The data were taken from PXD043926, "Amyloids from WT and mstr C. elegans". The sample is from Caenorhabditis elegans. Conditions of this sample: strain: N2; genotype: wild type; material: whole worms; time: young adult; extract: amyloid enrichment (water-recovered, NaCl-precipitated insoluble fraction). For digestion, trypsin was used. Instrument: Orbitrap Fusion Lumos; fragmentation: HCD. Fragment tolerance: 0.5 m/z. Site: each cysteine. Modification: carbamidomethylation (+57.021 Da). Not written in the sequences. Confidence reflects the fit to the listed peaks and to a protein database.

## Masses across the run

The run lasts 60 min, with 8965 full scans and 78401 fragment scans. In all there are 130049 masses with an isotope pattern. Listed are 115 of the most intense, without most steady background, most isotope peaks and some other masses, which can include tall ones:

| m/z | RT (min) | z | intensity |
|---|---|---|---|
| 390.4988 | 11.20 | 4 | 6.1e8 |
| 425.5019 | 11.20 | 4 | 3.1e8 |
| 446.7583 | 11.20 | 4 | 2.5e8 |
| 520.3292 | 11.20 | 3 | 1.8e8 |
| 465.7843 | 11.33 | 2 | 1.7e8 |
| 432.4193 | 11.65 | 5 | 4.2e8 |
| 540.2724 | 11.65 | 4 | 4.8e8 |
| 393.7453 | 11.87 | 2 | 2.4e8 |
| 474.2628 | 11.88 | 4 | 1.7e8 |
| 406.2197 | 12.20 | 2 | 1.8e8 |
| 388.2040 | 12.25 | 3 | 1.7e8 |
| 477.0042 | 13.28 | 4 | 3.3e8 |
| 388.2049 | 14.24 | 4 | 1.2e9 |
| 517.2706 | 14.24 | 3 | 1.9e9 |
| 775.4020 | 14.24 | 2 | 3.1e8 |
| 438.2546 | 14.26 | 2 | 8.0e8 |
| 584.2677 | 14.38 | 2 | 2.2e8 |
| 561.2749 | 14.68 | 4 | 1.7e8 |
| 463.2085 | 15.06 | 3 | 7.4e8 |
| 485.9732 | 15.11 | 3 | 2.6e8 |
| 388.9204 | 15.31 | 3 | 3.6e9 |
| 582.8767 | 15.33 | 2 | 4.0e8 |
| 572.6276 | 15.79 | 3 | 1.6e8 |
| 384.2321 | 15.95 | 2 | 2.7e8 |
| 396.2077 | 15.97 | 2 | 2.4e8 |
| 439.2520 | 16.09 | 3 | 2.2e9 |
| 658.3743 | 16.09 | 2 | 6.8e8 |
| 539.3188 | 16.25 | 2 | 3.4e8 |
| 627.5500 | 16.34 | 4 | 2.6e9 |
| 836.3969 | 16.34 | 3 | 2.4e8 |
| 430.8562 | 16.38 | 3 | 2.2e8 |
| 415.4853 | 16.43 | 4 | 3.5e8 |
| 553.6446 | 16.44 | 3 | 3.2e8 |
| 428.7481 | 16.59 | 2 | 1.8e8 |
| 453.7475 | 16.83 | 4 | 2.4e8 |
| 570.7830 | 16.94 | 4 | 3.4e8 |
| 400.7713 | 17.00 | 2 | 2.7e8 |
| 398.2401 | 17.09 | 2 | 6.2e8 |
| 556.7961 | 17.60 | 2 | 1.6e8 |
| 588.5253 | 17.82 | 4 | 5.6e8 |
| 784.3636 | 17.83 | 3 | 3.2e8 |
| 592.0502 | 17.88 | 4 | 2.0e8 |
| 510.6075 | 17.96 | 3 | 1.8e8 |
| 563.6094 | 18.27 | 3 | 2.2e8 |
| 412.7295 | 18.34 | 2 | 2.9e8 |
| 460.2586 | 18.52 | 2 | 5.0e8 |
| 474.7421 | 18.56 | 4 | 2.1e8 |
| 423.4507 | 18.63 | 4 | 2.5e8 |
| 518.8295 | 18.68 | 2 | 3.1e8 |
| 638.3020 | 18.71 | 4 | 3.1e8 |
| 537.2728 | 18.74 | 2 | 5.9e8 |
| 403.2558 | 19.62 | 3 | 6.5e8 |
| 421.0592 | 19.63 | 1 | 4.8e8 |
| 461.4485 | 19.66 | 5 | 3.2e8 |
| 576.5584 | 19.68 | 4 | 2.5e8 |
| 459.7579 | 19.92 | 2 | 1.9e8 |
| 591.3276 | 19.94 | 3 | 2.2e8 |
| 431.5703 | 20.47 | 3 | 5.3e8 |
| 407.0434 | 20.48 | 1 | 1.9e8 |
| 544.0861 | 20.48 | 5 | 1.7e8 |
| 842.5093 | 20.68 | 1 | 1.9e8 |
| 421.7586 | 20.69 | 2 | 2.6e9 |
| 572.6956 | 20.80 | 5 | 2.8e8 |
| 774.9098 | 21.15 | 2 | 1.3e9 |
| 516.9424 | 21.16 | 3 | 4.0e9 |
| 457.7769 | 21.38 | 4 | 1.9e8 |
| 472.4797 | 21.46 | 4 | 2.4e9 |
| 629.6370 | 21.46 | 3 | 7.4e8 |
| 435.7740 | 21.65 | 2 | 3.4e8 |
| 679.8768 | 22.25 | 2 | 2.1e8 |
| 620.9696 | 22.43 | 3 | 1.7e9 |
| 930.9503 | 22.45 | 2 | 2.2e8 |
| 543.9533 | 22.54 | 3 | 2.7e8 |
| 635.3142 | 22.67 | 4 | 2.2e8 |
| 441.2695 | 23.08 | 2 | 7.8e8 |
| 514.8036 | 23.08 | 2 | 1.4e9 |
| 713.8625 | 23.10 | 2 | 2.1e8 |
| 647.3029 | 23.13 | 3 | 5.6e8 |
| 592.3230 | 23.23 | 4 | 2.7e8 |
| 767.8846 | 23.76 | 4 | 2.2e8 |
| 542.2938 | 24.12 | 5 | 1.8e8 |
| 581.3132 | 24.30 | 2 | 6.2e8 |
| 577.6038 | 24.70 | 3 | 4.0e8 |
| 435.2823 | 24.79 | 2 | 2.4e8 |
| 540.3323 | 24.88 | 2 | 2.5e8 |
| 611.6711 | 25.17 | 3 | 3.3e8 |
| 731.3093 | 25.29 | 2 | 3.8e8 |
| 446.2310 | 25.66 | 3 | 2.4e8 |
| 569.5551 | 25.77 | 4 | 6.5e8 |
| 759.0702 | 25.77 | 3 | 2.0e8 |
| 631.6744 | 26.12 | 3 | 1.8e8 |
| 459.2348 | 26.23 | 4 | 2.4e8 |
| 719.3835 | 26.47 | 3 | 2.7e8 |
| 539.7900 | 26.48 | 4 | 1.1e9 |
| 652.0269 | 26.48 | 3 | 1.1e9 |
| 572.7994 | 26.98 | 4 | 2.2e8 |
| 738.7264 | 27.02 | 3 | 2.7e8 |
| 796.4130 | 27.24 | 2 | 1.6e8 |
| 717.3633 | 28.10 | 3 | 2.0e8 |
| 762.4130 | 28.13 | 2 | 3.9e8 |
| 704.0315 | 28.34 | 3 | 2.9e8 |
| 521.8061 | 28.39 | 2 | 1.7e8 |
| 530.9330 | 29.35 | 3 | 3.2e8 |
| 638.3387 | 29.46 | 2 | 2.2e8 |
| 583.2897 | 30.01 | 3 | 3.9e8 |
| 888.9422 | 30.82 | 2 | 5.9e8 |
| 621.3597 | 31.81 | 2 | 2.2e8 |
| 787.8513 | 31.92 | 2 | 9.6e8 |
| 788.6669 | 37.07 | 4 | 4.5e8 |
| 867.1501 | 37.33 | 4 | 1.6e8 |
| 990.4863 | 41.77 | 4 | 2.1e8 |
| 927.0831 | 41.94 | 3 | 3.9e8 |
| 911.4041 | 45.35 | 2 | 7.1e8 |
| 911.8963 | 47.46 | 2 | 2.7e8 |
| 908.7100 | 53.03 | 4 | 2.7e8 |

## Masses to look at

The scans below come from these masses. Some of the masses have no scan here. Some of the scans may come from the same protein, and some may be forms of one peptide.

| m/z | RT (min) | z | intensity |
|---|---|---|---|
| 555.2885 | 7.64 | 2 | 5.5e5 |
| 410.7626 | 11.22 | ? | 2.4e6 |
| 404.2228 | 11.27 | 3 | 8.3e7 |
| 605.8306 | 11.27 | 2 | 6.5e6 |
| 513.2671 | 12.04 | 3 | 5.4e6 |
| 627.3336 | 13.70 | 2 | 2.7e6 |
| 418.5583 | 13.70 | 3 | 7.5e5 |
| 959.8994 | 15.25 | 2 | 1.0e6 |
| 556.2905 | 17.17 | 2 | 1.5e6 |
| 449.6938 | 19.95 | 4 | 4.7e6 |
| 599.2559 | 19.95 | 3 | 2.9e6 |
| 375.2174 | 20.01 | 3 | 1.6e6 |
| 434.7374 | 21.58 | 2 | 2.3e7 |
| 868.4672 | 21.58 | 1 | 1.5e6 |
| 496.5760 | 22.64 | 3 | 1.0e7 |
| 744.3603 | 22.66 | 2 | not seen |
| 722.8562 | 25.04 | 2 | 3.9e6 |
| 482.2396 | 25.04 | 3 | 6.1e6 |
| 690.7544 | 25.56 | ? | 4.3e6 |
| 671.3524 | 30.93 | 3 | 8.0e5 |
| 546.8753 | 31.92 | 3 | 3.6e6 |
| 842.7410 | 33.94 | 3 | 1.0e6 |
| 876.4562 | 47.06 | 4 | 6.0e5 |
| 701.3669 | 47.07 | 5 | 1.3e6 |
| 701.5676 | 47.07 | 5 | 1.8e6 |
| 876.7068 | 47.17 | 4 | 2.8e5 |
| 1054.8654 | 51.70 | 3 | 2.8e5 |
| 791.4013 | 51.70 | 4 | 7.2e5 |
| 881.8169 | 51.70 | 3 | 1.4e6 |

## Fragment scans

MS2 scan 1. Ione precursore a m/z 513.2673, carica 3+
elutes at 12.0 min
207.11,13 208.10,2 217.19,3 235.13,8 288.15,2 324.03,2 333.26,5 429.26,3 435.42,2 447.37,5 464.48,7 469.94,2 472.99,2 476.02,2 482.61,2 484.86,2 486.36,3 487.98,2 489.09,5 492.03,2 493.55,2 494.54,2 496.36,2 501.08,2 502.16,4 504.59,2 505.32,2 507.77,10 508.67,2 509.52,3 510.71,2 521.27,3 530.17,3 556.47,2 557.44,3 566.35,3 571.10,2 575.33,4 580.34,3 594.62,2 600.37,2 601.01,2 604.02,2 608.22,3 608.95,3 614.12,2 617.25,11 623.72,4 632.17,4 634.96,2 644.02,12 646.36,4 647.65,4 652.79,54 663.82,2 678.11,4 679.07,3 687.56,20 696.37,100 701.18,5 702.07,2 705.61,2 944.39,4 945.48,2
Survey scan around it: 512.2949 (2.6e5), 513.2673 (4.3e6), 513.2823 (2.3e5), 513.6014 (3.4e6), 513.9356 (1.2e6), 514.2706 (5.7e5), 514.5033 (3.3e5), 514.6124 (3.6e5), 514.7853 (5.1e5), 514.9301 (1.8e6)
Peptide call: FSATRGGSQAKNWK
Confidence in the match: 0.99
From: Large ribosomal subunit protein eL15 (rpl-15, P91374)
Peak identities: 333.26 is y2 | 575.33 is y4 | 646.36 is y5 | 566.35 is y10 2+ | 617.25 is y11 2+ | 652.79 is y12 2+ | 235.13 is b2 | 644.02 is y12-NH3 2+ | 217.19 is b2-H2O | 207.11 is a2 | 687.56 is b13-H2O 2+ or y13-NH3 2+

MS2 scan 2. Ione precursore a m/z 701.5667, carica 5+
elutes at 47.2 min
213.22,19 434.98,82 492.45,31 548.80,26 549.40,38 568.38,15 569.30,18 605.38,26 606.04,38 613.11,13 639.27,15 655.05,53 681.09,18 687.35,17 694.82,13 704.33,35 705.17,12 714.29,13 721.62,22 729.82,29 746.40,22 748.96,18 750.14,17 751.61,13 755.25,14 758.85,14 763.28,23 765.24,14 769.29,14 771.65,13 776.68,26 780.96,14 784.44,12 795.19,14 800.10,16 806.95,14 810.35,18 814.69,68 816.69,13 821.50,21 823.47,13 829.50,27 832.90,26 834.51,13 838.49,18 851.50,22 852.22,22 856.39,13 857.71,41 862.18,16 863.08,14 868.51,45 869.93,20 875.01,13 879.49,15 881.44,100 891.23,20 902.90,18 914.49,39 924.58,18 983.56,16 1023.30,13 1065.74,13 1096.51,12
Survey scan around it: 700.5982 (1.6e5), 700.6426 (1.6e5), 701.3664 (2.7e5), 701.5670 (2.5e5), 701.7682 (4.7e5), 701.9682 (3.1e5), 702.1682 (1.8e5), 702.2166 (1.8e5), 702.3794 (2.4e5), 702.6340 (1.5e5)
Peptide call: VLNSYWVAEDSTYKFYEVVLIDPFHKAIR with an M+1 precursor
Confidence in the match: 0.98
From: Large ribosomal subunit protein eL15 (rpl-15, P91374)
Peak identities: 771.65 is y6 | 868.51 is y7 | 434.98 is y7 2+ | 983.56 is y8 | 492.45 is y8 2+ | 1096.51 is y9 | 605.38 is y10 2+ | 655.05 is y11 2+ | 704.33 is y12 2+ | 814.69 is y20 3+ | 857.71 is y21 3+ | 881.44 is y22 3+ | 914.49 is y23 3+ | 213.22 is b2 | 763.28 is b6

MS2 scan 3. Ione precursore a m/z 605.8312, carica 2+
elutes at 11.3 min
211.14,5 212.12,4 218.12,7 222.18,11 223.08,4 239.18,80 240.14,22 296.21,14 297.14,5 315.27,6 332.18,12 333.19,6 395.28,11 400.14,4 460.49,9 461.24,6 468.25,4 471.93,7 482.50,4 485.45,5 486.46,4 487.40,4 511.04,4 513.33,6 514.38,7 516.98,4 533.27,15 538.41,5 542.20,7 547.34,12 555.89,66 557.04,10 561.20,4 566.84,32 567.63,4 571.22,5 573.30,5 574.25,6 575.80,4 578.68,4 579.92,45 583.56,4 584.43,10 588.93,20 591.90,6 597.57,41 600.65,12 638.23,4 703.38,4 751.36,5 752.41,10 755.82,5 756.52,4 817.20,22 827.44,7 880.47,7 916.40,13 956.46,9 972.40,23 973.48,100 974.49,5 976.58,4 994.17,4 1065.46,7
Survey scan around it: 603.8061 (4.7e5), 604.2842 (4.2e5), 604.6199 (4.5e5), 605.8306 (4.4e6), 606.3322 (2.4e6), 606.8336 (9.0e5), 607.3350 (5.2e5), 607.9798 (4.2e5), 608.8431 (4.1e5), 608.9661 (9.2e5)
Peptide call: THGVNELKNAK
Confidence in the match: 0.99
From: Large ribosomal subunit protein eL15 (rpl-15, P91374)
Peak identities: 218.12 is y2 | 332.18 is y3 | 460.49 is y4 | 239.18 is b2 | 296.21 is b3 | 395.28 is b4 | 638.23 is b6 | 751.36 is b7 | 315.27 is y3-NH3 | 976.58 is b9-NH3 | 211.14 is a2

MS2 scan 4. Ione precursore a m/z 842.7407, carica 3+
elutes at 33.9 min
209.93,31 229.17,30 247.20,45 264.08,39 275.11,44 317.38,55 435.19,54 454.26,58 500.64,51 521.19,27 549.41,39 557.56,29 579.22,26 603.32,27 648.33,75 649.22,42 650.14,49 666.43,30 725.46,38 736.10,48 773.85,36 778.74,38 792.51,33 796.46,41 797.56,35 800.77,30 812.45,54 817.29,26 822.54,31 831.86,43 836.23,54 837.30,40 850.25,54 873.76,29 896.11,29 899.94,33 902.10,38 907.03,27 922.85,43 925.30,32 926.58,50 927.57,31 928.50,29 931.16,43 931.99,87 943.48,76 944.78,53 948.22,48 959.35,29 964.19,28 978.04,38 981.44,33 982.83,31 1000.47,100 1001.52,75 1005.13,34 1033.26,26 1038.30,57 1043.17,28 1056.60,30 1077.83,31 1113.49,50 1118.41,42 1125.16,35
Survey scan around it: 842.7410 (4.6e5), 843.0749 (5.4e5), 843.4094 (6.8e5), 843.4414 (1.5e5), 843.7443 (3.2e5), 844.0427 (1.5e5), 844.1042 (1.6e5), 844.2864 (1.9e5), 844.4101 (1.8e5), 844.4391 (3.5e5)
Peptide call: QYCNVYDIGN(+0.98)GQIGFATAVHKGL
Confidence in the match: 0.60
Competing matches: QYCN(+0.98)VYDIGNGQIGFATAVHKGL (confidence 0.20)
Too few site-determining ions to place the modification firmly.
From: Aspartic protease 1 (asp-1, G5EEI4), if the peptide is right
Peak identities, taking the likeliest candidate: 317.38 is y3 | 454.26 is y4 | 725.46 is y7 | 796.46 is y8 | 943.48 is y9 | 1000.47 is y10 | 557.56 is y11 2+ | 650.14 is y13 2+ | 736.10 is y15 2+ | 850.25 is y17 2+ | 981.44 is y19 2+ | 1038.30 is y20 2+ | 1118.41 is y21 2+ | 1056.60 is b8 | 264.08 is a2 | 792.51 is b14 2+ or y16 2+ | 1113.49 is b9 or y11 | 1001.52 is y10 isotope

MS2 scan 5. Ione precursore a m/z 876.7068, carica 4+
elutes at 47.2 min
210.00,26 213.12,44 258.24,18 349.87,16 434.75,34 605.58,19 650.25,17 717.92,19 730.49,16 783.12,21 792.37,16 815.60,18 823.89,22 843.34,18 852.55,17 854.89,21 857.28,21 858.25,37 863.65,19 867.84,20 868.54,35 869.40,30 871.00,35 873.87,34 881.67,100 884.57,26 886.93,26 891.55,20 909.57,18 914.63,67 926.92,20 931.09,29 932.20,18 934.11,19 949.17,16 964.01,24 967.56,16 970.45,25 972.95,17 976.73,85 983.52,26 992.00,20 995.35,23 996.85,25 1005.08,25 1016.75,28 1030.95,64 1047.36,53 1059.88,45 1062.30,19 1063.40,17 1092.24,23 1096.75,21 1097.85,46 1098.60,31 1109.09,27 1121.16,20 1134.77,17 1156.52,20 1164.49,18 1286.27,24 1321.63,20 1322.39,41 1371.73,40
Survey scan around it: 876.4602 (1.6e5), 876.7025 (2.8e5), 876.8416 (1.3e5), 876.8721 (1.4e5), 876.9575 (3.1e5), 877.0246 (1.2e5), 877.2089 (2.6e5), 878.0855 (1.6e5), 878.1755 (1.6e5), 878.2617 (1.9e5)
Peptide call: VLNSYWVAEDSTYKFYEVVLIDPFHKAIR with an M+1 precursor
Confidence in the match: 0.95
From: Large ribosomal subunit protein eL15 (rpl-15, P91374)
Peak identities: 868.54 is y7 | 434.75 is y7 2+ | 983.52 is y8 | 1096.75 is y9 | 605.58 is y10 2+ | 1321.63 is y22 2+ | 914.63 is y23 3+ | 1030.95 is y25 3+ | 1059.88 is y26 3+ | 213.12 is b2 | 1097.85 is y27 3+ or b18 2+

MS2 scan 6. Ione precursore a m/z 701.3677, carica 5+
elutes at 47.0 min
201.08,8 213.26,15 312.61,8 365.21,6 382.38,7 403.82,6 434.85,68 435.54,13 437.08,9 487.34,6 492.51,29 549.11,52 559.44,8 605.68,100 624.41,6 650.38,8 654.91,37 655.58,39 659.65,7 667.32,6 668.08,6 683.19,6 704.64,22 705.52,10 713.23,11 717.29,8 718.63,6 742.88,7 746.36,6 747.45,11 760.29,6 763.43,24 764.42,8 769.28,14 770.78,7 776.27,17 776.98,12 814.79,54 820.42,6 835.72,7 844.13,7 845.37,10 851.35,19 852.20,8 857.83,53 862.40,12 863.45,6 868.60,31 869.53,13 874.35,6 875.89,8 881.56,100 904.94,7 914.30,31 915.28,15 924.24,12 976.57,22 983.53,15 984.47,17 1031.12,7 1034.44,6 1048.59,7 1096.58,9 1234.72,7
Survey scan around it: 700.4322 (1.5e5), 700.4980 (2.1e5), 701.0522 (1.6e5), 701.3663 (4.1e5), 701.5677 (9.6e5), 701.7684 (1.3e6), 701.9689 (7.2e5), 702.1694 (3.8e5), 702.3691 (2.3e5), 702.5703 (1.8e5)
Peptide call: VLNSYWVAEDSTYKFYEVVLIDPFHKAIR
Confidence in the match: 0.99
From: Large ribosomal subunit protein eL15 (rpl-15, P91374)
Peak identities: 487.34 is y4 | 624.41 is y5 | 868.60 is y7 | 434.85 is y7 2+ | 983.53 is y8 | 492.51 is y8 2+ | 1096.58 is y9 | 549.11 is y9 2+ | 605.68 is y10 2+ | 654.91 is y11 2+ | 704.64 is y12 2+ | 769.28 is y13 2+ | 924.24 is y15 2+ | 747.45 is y18 3+ | 776.27 is y19 3+ | 814.79 is y20 3+ | 857.83 is y21 3+ | 881.56 is y22 3+ | 914.30 is y23 3+ | 976.57 is y24 3+ | 213.26 is b2 | 763.43 is b6 | 862.40 is b7 | 1048.59 is b17 2+ | 559.44 is b5-H2O | 746.36 is b6-NH3 | 845.37 is b7-NH3 | 764.42 is b6 isotope | 863.45 is b7 isotope | 869.53 is y7 isotope

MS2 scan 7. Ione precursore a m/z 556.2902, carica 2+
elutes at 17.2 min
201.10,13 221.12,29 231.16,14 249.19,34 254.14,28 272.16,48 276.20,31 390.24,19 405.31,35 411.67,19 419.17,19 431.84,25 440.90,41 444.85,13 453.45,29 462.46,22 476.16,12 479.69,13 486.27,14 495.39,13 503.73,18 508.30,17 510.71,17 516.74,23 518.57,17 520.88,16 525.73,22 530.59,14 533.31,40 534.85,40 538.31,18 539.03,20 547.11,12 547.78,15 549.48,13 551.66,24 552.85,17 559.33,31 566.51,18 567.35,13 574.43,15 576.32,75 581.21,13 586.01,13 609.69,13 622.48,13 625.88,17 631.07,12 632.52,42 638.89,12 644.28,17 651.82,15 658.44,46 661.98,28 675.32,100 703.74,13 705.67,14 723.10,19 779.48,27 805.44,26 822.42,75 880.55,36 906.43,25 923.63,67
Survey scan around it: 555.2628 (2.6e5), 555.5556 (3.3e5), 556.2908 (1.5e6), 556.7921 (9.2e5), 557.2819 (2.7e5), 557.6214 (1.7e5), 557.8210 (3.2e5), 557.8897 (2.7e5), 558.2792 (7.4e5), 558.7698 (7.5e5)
Peptide call: STTFVK(+43.01)ETR
Confidence in the match: 0.85
From: Aspartic protease 1 (asp-1, G5EEI4)
Peak identities: 276.20 is y2 | 405.31 is y3 | 576.32 is y4 | 675.32 is y5 | 822.42 is y6 | 923.63 is y7 | 462.46 is y7 2+ | 805.44 is y6-NH3 | 272.16 is b3-H2O | 419.17 is b4-H2O

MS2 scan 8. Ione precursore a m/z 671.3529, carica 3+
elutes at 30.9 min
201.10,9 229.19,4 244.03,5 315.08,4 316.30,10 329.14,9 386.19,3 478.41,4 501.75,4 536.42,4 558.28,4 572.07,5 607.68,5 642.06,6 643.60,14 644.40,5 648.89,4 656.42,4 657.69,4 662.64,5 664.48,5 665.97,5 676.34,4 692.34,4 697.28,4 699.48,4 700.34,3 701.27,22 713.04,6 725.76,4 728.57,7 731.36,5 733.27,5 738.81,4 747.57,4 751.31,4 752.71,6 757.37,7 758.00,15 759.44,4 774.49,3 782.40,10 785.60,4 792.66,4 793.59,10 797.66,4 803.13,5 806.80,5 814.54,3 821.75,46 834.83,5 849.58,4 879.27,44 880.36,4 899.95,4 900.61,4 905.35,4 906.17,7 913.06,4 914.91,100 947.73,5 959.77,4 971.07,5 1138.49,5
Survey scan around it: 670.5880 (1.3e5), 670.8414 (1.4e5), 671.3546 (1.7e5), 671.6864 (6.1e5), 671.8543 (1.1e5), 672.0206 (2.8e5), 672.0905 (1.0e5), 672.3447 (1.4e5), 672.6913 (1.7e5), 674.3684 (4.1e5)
Peptide call: AIADGAIDAVITSDVRDGPR
Confidence in the match: 0.99
From: 26S proteasome non-ATPase regulatory subunit 3 (rpn-3, Q04908)
Peak identities: 329.14 is y3 | 699.48 is y6 | 814.54 is y7 | 558.28 is y10 2+ | 643.60 is y12 2+ | 701.27 is y13 2+ | 757.37 is y14 2+ | 821.75 is y16 2+ | 879.27 is y17 2+ | 914.91 is y18 2+ | 971.07 is y19 2+

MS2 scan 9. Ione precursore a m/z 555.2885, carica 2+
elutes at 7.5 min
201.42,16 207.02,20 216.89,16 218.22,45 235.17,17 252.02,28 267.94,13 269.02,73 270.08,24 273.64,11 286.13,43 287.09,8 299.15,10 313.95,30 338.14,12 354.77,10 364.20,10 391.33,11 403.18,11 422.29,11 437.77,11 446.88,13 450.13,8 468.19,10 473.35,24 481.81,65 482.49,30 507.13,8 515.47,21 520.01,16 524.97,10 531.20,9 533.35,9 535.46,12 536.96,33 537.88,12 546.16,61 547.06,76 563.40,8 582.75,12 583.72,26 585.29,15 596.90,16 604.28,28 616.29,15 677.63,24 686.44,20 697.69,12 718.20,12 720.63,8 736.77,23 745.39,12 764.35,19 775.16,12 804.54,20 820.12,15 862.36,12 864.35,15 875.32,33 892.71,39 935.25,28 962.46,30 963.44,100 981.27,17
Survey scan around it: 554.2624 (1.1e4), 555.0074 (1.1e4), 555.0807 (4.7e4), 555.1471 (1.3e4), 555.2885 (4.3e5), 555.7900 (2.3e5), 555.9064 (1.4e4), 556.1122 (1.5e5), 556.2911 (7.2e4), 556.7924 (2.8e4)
Peptide call: FSATRGGSQAK
Confidence in the match: 0.99
From: Large ribosomal subunit protein eL15 (rpl-15, P91374)
Peak identities: 218.22 is y2 | 804.54 is y8 | 875.32 is y9 | 962.46 is y10 | 481.81 is y10 2+ | 235.17 is b2 | 563.40 is b5 | 764.35 is b8 | 963.44 is b10 | 207.02 is a2 | 546.16 is precursor-H2O 2+

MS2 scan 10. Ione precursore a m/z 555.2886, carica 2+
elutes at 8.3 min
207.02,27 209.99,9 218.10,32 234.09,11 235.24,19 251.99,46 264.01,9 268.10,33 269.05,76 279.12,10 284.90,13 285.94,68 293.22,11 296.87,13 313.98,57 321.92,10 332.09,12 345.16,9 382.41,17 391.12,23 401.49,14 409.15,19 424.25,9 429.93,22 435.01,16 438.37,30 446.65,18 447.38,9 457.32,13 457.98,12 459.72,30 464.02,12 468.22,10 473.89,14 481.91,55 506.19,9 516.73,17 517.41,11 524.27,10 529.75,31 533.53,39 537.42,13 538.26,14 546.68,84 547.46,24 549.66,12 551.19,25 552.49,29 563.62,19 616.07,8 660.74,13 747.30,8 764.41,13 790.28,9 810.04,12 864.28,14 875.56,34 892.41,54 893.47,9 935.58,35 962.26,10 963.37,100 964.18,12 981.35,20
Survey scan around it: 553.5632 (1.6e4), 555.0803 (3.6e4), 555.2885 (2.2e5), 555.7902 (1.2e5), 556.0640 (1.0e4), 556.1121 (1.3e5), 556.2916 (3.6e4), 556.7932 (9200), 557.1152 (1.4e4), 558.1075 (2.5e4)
Same precursor as scan 9. The peaks in common include that scan's b2, b8, b10, y2, y9 and y10 2+.
Peptide call: FSATRGGSQAK
Confidence in the match: 0.95
From: Large ribosomal subunit protein eL15 (rpl-15, P91374)
Peak identities: 218.10 is y2 | 875.56 is y9 | 438.37 is y9 2+ | 481.91 is y10 2+ | 235.24 is b2 | 764.41 is b8 | 892.41 is b9 | 963.37 is b10 | 747.30 is b8-NH3 | 207.02 is a2 | 546.68 is precursor-H2O 2+ | 893.47 is b9 isotope | 964.18 is b10 isotope

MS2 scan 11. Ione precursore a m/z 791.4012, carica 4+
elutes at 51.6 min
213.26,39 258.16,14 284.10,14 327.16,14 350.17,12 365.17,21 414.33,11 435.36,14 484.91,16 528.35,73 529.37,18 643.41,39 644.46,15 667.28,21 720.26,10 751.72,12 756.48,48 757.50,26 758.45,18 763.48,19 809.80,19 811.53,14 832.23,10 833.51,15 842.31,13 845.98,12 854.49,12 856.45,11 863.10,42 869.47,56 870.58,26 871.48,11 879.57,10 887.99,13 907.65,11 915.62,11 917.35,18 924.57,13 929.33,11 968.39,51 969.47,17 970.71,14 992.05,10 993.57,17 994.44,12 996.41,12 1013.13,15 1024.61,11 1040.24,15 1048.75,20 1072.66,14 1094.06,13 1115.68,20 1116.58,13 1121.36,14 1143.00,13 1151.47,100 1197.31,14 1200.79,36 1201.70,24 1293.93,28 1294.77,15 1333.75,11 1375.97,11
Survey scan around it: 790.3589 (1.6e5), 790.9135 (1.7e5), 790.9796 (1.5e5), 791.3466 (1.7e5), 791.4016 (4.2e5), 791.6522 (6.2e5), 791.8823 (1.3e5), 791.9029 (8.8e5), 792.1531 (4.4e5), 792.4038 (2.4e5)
Relative to scan 6, the neutral mass is about 340.23 Da lighter. Recurring here: scan 6's b2, b6 and b17 2+. Shifted by that mass, divided by the ion's charge: scan 6's y5 to 284.10 (y2 here), y7 to 528.35 (y4 here), y8 to 643.41 (y5 here), y9 to 756.48 (y6 here), y10 2+ to 435.36 (y7 2+ here).
Peptide call: VLNSYWVAEDSTYKFYEVVLIDPFHK
Confidence in the match: 0.99
From: Large ribosomal subunit protein eL15 (rpl-15, P91374)
Peak identities: 284.10 is y2 | 528.35 is y4 | 643.41 is y5 | 756.48 is y6 | 869.47 is y7 | 435.36 is y7 2+ | 484.91 is y8 2+ | 993.57 is y16 2+ | 1115.68 is y18 2+ | 1151.47 is y19 2+ | 1200.79 is y20 2+ | 1293.93 is y21 2+ | 863.10 is y21 3+ | 917.35 is y22 3+ | 213.26 is b2 | 327.16 is b3 | 414.33 is b4 | 763.48 is b6 | 1048.75 is b17 2+ | 915.62 is b8-H2O | 529.37 is y4 isotope | 644.46 is y5 isotope | 757.50 is y6 isotope | 870.58 is y7 isotope

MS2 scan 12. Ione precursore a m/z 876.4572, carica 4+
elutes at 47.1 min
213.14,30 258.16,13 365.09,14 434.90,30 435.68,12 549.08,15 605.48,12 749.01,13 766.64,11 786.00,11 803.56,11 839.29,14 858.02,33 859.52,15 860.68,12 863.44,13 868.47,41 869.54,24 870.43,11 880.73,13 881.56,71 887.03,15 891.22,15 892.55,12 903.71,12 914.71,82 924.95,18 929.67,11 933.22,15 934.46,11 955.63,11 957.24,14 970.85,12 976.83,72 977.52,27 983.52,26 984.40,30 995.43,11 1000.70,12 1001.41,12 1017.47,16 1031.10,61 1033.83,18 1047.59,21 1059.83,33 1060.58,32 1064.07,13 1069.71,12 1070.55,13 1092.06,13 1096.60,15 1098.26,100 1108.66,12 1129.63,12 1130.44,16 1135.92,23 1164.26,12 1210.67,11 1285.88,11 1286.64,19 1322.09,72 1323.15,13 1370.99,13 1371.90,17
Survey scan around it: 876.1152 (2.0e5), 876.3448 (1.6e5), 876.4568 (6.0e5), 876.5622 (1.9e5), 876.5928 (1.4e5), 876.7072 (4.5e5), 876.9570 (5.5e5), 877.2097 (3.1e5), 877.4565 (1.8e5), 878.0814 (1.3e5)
The same neutral mass as scan 6, in a different charge state and at about the same time. Recurring here: scan 6's b2, y7, y7 2+, y8, y9, y10 2+ and y22 3+.
Peptide call: VLNSYWVAEDSTYKFYEVVLIDPFHKAIR
Confidence in the match: 0.90
From: Large ribosomal subunit protein eL15 (rpl-15, P91374)
Peak identities: 868.47 is y7 | 434.90 is y7 2+ | 983.52 is y8 | 1096.60 is y9 | 605.48 is y10 2+ | 1069.71 is y17 2+ | 1285.88 is y21 2+ | 881.56 is y22 3+ | 1370.99 is y23 2+ | 1059.83 is y26 3+ | 213.14 is b2 | 984.40 is b16 2+ | 1098.26 is b18 2+ | 1060.58 is y17-H2O 2+ | 869.54 is y7 isotope

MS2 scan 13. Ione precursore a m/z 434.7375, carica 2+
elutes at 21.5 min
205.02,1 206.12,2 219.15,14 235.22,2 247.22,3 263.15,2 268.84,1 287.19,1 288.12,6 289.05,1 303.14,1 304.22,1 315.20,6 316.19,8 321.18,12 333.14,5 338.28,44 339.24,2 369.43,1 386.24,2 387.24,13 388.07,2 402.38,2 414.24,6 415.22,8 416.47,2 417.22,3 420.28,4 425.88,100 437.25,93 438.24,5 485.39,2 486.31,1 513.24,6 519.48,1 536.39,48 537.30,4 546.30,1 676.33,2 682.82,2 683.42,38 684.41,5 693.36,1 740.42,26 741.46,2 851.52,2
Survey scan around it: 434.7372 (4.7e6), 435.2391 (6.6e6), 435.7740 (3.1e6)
Peptide call: QGFVVYR
Confidence in the match: 0.99
From: Large ribosomal subunit protein eL15 (rpl-15, P91374)
Peak identities: 338.28 is y2 | 437.25 is y3 | 536.39 is y4 | 683.42 is y5 | 740.42 is y6 | 333.14 is b3 | 321.18 is y2-NH3 | 420.28 is y3-NH3 | 315.20 is b3-H2O | 316.19 is b3-NH3 | 414.24 is b4-H2O | 415.22 is b4-NH3 | 513.24 is b5-H2O | 425.88 is precursor-H2O 2+ | 438.24 is y3 isotope | 537.30 is y4 isotope | 684.41 is y5 isotope | 741.46 is y6 isotope

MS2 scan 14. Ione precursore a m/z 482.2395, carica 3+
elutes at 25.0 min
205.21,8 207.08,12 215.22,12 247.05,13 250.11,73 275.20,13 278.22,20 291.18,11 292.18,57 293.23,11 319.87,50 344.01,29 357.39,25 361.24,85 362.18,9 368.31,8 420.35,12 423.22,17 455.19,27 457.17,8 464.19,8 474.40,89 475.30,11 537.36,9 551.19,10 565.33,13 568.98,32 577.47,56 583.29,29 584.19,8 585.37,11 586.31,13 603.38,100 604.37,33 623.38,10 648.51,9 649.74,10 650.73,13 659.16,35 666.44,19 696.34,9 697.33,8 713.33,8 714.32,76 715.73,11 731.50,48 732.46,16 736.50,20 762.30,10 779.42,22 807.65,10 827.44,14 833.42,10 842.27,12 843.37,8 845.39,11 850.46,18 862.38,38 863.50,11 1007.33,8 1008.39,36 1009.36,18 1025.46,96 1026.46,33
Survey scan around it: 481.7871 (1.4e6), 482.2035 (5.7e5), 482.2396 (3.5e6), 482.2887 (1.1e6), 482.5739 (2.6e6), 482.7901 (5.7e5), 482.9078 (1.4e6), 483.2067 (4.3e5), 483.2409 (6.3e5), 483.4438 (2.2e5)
Peptide call: GAYKYMQEIWR
Confidence in the match: 0.99
From: Large ribosomal subunit protein eL15 (rpl-15, P91374)
Peak identities: 361.24 is y2 | 474.40 is y3 | 603.38 is y4 | 731.50 is y5 | 862.38 is y6 | 1025.46 is y7 | 577.47 is y8 2+ | 659.16 is y9 2+ | 420.35 is b4 | 583.29 is b5 | 714.32 is b6 | 585.37 is y4-H2O | 586.31 is y4-NH3 | 713.33 is y5-H2O | 845.39 is y6-NH3 | 565.33 is b5-H2O | 696.34 is b6-H2O | 292.18 is b3 or b5 2+ | 362.18 is y2 isotope | 475.30 is y3 isotope | 584.19 is b5 isotope | 604.37 is y4 isotope | 732.46 is y5 isotope | 863.50 is y6 isotope | 1026.46 is y7 isotope

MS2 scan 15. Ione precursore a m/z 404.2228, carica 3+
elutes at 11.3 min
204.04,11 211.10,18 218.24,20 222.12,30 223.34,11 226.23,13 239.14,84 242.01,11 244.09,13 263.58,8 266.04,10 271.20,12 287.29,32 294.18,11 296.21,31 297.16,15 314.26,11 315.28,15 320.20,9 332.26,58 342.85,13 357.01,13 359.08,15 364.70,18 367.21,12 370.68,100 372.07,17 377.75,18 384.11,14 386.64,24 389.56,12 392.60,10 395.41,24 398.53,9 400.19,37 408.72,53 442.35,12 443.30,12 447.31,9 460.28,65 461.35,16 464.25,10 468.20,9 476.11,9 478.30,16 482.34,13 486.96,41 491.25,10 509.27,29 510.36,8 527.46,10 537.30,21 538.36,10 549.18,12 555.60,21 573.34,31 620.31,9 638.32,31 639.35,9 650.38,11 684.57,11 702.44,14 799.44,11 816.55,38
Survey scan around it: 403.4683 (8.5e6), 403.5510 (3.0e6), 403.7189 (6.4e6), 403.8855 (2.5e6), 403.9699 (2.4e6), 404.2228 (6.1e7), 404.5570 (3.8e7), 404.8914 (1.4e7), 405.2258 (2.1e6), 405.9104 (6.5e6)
Same neutral mass as scan 3, in a different charge state and at about the same time. The peaks in common include that scan's b2, b3, b6, y2, y3 and y4.
Peptide call: THGVNELKNAK
Confidence in the match: 0.99
From: Large ribosomal subunit protein eL15 (rpl-15, P91374)
Peak identities: 218.24 is y2 | 332.26 is y3 | 460.28 is y4 | 573.34 is y5 | 287.29 is y5 2+ | 702.44 is y6 | 816.55 is y7 | 408.72 is y7 2+ | 486.96 is y9 2+ | 555.60 is y10 2+ | 370.68 is y10 3+ | 239.14 is b2 | 296.21 is b3 | 509.27 is b5 | 638.32 is b6 | 314.26 is y3-H2O | 442.35 is y4-H2O | 443.30 is y4-NH3 | 491.25 is b5-H2O | 620.31 is b6-H2O | 367.21 is a4 or b7-H2O 2+ | 398.53 is precursor-H2O 3+ | 461.35 is y4 isotope | 510.36 is b5 isotope | 639.35 is b6 isotope

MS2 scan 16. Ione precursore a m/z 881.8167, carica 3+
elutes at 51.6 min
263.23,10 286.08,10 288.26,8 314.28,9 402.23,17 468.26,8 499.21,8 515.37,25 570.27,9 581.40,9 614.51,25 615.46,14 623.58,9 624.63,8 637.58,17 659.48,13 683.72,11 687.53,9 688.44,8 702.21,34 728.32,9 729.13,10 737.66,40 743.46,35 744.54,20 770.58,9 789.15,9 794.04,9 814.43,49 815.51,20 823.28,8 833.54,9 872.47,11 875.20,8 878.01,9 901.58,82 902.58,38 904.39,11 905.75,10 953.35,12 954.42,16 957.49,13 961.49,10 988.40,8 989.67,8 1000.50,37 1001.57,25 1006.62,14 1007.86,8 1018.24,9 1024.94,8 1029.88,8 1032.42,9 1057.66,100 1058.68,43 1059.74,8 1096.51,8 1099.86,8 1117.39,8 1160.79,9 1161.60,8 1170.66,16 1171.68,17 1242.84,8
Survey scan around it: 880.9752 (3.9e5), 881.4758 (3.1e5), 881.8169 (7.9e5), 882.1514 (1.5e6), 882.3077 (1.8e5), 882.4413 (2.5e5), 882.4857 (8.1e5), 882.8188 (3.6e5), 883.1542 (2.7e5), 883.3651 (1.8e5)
Peptide call: GVEFSLEAAKQLEAIGVSAEVINLR
Confidence in the match: 0.99
From: Pyruvate dehydrogenase E1 component subunit beta, mitochondrial (pdhb-1, O44451)
Peak identities: 288.26 is y2 | 402.23 is y3 | 515.37 is y4 | 614.51 is y5 | 743.46 is y6 | 814.43 is y7 | 901.58 is y8 | 1000.50 is y9 | 1057.66 is y10 | 1170.66 is y11 | 286.08 is b3 | 833.54 is b8 | 904.39 is b9 | 1032.42 is b10 | 1160.79 is b11 | 637.58 is b12 2+ | 702.21 is b13 2+ | 737.66 is b14 2+ | 794.04 is b15 2+ | 744.54 is y6 isotope | 815.51 is y7 isotope | 902.58 is y8 isotope | 1001.57 is y9 isotope | 1058.68 is y10 isotope | 1161.60 is b11 isotope

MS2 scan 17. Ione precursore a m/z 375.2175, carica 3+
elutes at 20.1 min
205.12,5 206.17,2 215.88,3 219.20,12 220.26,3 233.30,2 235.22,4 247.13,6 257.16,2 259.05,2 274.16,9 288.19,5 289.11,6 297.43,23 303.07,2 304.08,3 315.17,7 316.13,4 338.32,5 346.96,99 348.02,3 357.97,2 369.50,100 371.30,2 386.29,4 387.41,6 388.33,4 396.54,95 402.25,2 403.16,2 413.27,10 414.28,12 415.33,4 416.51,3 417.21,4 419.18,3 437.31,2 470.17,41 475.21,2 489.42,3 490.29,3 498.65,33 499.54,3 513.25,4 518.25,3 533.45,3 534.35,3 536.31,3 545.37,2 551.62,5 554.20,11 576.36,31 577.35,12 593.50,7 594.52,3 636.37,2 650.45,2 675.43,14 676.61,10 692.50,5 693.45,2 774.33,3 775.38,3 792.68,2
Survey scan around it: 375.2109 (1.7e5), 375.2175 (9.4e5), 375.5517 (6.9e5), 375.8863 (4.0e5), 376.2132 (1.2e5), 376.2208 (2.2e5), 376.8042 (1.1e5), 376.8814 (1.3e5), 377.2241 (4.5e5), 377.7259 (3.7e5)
Peptide call: QGFVVYRVR
Confidence in the match: 0.99
From: Large ribosomal subunit protein eL15 (rpl-15, P91374)
Peak identities: 274.16 is y2 | 593.50 is y4 | 297.43 is y4 2+ | 692.50 is y5 | 346.96 is y5 2+ | 396.54 is y6 2+ | 470.17 is y7 2+ | 498.65 is y8 2+ | 413.27 is y3-NH3 | 675.43 is y5-NH3 | 414.28 is b4-H2O | 369.50 is precursor-H2O 3+ | 415.33 is b4-H2O isotope | 594.52 is y4 isotope | 693.45 is y5 isotope

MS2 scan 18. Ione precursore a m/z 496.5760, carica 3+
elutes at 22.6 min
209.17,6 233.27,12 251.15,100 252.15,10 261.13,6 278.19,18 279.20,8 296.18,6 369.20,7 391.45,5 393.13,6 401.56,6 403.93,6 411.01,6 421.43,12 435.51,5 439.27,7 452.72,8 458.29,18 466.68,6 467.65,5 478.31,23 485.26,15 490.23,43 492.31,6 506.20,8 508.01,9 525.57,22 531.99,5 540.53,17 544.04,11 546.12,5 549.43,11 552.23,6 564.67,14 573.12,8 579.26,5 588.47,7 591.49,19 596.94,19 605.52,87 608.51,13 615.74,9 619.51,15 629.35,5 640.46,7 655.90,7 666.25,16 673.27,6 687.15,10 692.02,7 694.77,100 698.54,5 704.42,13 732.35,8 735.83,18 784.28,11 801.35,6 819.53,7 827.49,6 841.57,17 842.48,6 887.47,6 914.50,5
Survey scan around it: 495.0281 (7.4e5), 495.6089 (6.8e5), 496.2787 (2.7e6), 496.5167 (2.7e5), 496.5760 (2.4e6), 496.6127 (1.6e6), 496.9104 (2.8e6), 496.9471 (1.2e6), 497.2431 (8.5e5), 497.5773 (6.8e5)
Peptide call: DYCAHHLISLMK
Confidence in the match: 0.99
From: NADH dehydrogenase [ubiquinone] 1 beta subcomplex subunit 7 (ndub-7, P90789)
Peak identities: 278.19 is y2 | 478.31 is y4 | 591.49 is y5 | 296.18 is y5 2+ | 704.42 is y6 | 841.57 is y7 | 421.43 is y7 2+ | 490.23 is y8 2+ | 525.57 is y9 2+ | 605.52 is y10 2+ | 687.15 is y11 2+ | 458.29 is y11 3+ | 439.27 is b3 | 784.28 is b6 | 506.20 is b8 2+ | 549.43 is b9 2+ | 251.15 is a2 | 842.48 is y7 isotope

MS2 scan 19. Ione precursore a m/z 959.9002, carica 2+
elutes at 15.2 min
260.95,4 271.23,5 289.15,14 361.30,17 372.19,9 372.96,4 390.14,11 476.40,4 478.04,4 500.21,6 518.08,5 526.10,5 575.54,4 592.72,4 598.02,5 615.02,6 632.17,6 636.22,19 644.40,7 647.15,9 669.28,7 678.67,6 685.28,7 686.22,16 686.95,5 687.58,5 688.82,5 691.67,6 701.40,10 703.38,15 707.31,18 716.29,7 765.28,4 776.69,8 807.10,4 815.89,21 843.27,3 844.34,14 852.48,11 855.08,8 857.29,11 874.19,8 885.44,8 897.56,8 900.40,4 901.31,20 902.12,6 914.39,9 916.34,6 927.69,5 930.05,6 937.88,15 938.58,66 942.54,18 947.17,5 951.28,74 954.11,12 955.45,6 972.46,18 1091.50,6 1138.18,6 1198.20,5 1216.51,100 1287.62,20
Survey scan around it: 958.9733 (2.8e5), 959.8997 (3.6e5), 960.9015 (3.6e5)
Peptide call: CQTQNAPFAGHACDGER
Confidence in the match: 0.99
From: NADH dehydrogenase [ubiquinone] 1 beta subcomplex subunit 7 (ndub-7, P90789)
Peak identities: 361.30 is y3 | 636.22 is y5 | 707.31 is y6 | 844.34 is y7 | 901.31 is y8 | 972.46 is y9 | 1216.51 is y11 | 1287.62 is y12 | 644.40 is y12 2+ | 701.40 is y13 2+ | 765.28 is y14 2+ | 815.89 is y15 2+ | 289.15 is b2 | 390.14 is b3 | 518.08 is b4 | 632.17 is b5 | 703.38 is b6 | 955.45 is y9-NH3 | 271.23 is b2-H2O | 372.19 is b3-H2O | 500.21 is b4-H2O | 685.28 is b6-H2O | 686.22 is b6-NH3 | 951.28 is precursor-H2O 2+ | 902.12 is y8 isotope

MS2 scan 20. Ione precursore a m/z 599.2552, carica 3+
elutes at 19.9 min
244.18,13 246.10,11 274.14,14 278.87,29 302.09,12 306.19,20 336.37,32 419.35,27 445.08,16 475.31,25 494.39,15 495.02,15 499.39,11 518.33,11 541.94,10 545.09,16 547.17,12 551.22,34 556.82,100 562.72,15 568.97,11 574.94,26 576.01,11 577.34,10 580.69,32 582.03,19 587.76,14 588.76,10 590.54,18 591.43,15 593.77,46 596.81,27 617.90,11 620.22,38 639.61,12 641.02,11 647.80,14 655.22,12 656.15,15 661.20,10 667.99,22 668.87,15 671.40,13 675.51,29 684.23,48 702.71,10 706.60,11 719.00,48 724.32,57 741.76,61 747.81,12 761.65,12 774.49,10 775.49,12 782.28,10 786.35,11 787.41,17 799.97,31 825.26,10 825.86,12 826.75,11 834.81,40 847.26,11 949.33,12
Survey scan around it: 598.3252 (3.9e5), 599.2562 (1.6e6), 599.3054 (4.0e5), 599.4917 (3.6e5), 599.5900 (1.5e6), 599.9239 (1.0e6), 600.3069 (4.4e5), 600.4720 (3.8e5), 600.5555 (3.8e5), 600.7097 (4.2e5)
Peptide call: GAWDKCEYDDHIMR
Confidence in the match: 0.99
From: NADH dehydrogenase [ubiquinone] 1 beta subcomplex subunit 7 (ndub-7, P90789)
Peak identities: 306.19 is y2 | 419.35 is y3 | 671.40 is y5 | 336.37 is y5 2+ | 786.35 is y6 | 949.33 is y7 | 475.31 is y7 2+ | 620.22 is y9 2+ | 684.23 is y10 2+ | 741.76 is y11 2+ | 834.81 is y12 2+ | 556.82 is y12 3+ | 580.69 is y13 3+ | 847.26 is b7

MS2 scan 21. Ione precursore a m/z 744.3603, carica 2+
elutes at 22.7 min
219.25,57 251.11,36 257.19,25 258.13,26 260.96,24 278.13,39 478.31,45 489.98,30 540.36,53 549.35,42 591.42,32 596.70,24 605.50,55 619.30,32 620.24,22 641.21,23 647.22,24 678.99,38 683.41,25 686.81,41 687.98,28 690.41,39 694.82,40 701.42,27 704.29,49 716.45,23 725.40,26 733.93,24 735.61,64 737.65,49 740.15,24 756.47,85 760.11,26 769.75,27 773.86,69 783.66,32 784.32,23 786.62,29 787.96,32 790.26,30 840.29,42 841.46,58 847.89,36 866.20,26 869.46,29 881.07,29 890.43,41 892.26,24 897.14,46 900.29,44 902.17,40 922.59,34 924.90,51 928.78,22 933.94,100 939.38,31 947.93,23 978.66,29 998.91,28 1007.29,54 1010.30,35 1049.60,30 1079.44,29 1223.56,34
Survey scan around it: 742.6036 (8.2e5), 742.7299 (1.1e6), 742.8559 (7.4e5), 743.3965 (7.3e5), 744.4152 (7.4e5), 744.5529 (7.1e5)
The same neutral mass as scan 18, at another charge and at about the same time. The peaks in common include scan 18's y2, y4, y5, y6, y7, y8 2+, y10 2+ and y11 2+.
Peptide call: DYCAHHLISLMK
Confidence in the match: 0.99
From: NADH dehydrogenase [ubiquinone] 1 beta subcomplex subunit 7 (ndub-7, P90789)
Peak identities: 278.13 is y2 | 478.31 is y4 | 591.42 is y5 | 704.29 is y6 | 841.46 is y7 | 978.66 is y8 | 489.98 is y8 2+ | 1049.60 is y9 | 605.50 is y10 2+ | 686.81 is y11 2+ | 647.22 is b5 | 784.32 is b6 | 897.14 is b7 | 1010.30 is b8 | 260.96 is b2-H2O | 1079.44 is b9-H2O | 251.11 is a2 | 735.61 is precursor-H2O 2+

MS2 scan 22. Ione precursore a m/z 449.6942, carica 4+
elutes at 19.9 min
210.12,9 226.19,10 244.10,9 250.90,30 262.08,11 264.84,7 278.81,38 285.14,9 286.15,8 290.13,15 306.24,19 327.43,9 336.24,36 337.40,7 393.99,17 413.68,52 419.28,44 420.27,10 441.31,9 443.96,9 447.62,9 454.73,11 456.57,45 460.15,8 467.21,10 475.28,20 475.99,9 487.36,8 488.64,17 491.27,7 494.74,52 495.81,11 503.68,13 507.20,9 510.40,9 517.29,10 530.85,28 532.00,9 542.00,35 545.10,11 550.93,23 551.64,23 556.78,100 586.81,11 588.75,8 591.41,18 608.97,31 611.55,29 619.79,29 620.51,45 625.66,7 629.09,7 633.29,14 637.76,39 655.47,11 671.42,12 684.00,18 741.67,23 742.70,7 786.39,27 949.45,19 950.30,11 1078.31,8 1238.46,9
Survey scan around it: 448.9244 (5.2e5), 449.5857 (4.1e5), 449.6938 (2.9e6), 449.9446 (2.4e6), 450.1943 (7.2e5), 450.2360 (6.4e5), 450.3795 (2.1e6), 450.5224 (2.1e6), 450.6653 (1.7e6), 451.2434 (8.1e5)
The same neutral mass as scan 20, at another charge and at about the same time. Shared peaks include scan 20's y5 2+, y6, y7, y7 2+, y9 2+, y10 2+, y11 2+ and y12 3+.
Peptide call: GAWDKCEYDDHIMR
Confidence in the match: 0.99
From: NADH dehydrogenase [ubiquinone] 1 beta subcomplex subunit 7 (ndub-7, P90789)
Peak identities: 306.24 is y2 | 419.28 is y3 | 210.12 is y3 2+ | 278.81 is y4 2+ | 671.42 is y5 | 336.24 is y5 2+ | 786.39 is y6 | 949.45 is y7 | 475.28 is y7 2+ | 1238.46 is y9 | 619.79 is y9 2+ | 413.68 is y9 3+ | 684.00 is y10 2+ | 456.57 is y10 3+ | 741.67 is y11 2+ | 494.74 is y11 3+ | 556.78 is y12 3+ | 460.15 is b11 3+ | 530.85 is y8-H2O 2+ | 420.27 is y3 isotope | 950.30 is y7 isotope

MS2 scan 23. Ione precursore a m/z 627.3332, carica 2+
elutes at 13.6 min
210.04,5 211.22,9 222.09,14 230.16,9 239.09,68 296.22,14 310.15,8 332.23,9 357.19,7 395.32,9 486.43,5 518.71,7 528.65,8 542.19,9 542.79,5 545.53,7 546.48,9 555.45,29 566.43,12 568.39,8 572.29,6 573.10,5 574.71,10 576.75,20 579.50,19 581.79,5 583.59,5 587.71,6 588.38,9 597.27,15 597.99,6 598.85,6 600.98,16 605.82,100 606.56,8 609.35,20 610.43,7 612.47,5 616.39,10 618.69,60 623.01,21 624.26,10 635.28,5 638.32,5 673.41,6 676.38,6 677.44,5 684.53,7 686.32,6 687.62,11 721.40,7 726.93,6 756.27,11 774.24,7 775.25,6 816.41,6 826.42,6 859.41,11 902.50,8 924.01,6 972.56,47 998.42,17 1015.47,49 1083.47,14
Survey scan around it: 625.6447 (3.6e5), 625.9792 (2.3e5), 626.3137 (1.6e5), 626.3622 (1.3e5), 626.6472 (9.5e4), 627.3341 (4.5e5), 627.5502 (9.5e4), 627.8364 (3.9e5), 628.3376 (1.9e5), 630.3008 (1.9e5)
Compared with scan 3, the neutral mass is about 43.00 Da heavier. The peaks in common include scan 3's b2, b3, b4, b6 and y3.
Peptide call: THGVNELK(+43.01)NAK
Confidence in the match: 0.90
From: Large ribosomal subunit protein eL15 (rpl-15, P91374)
Peak identities: 332.23 is y3 | 616.39 is y5 | 859.41 is y7 | 1015.47 is y9 | 576.75 is y10 2+ | 239.09 is b2 | 296.22 is b3 | 395.32 is b4 | 638.32 is b6 | 222.09 is b2-NH3 | 211.22 is a2 | 618.69 is precursor-H2O 2+

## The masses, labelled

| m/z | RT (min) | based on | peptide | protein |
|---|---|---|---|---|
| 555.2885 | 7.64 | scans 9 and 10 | FSATRGGSQAK | rpl-15 |
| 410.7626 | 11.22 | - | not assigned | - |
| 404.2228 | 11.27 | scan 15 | THGVNELKNAK | rpl-15 |
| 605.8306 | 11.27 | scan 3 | THGVNELKNAK | rpl-15 |
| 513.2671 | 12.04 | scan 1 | FSATRGGSQAKNWK | rpl-15 |
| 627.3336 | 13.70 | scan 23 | THGVNELK(+43.01)NAK | rpl-15 |
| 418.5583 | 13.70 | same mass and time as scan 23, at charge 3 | THGVNELK(+43.01)NAK | rpl-15 |
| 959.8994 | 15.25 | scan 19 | CQTQNAPFAGHACDGER | ndub-7 |
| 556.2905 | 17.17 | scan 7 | STTFVK(+43.01)ETR | asp-1 |
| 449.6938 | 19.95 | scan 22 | GAWDKCEYDDHIMR | ndub-7 |
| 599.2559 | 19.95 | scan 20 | GAWDKCEYDDHIMR | ndub-7 |
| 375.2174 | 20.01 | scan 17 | QGFVVYRVR | rpl-15 |
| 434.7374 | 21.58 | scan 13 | QGFVVYR | rpl-15 |
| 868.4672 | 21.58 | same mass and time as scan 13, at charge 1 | QGFVVYR | rpl-15 |
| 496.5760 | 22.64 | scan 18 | DYCAHHLISLMK | ndub-7 |
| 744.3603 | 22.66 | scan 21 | DYCAHHLISLMK | ndub-7 |
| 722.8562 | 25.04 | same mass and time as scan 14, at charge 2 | GAYKYMQEIWR | rpl-15 |
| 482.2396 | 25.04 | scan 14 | GAYKYMQEIWR | rpl-15 |
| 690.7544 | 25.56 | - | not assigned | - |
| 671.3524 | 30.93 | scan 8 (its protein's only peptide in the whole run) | AIADGAIDAVITSDVRDGPR | rpn-3 (rests on one peptide) |
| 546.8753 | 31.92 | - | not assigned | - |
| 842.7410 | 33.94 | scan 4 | QYCNVYDIGN(+0.98)GQIGFATAVHKGL (uncertain) | asp-1, if the peptide is right |
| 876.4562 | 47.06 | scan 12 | VLNSYWVAEDSTYKFYEVVLIDPFHKAIR | rpl-15 |
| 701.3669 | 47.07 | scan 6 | VLNSYWVAEDSTYKFYEVVLIDPFHKAIR | rpl-15 |
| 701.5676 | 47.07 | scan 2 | VLNSYWVAEDSTYKFYEVVLIDPFHKAIR with an M+1 precursor | rpl-15 |
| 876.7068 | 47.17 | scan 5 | VLNSYWVAEDSTYKFYEVVLIDPFHKAIR with an M+1 precursor | rpl-15 |
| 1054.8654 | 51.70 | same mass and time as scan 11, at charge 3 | VLNSYWVAEDSTYKFYEVVLIDPFHK | rpl-15 |
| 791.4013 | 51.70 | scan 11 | VLNSYWVAEDSTYKFYEVVLIDPFHK | rpl-15 |
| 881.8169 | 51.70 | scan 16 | GVEFSLEAAKQLEAIGVSAEVINLR | pdhb-1 |

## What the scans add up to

- Scans 1, 2, 3, 5, 6, 9, 10, 11, 12, 13, 14, 15, 17 and 23: 8 peptides of Large ribosomal subunit protein eL15 (rpl-15, P91374). These scans cover residues 2-12, 57-65, 86-96, 115-143 and 180-193 of its 204 residues.
- Scans 18, 19, 20, 21 and 22: 3 peptides of NADH dehydrogenase [ubiquinone] 1 beta subcomplex subunit 7 (ndub-7, P90789). These scans cover residues 60-102 of its 123 residues.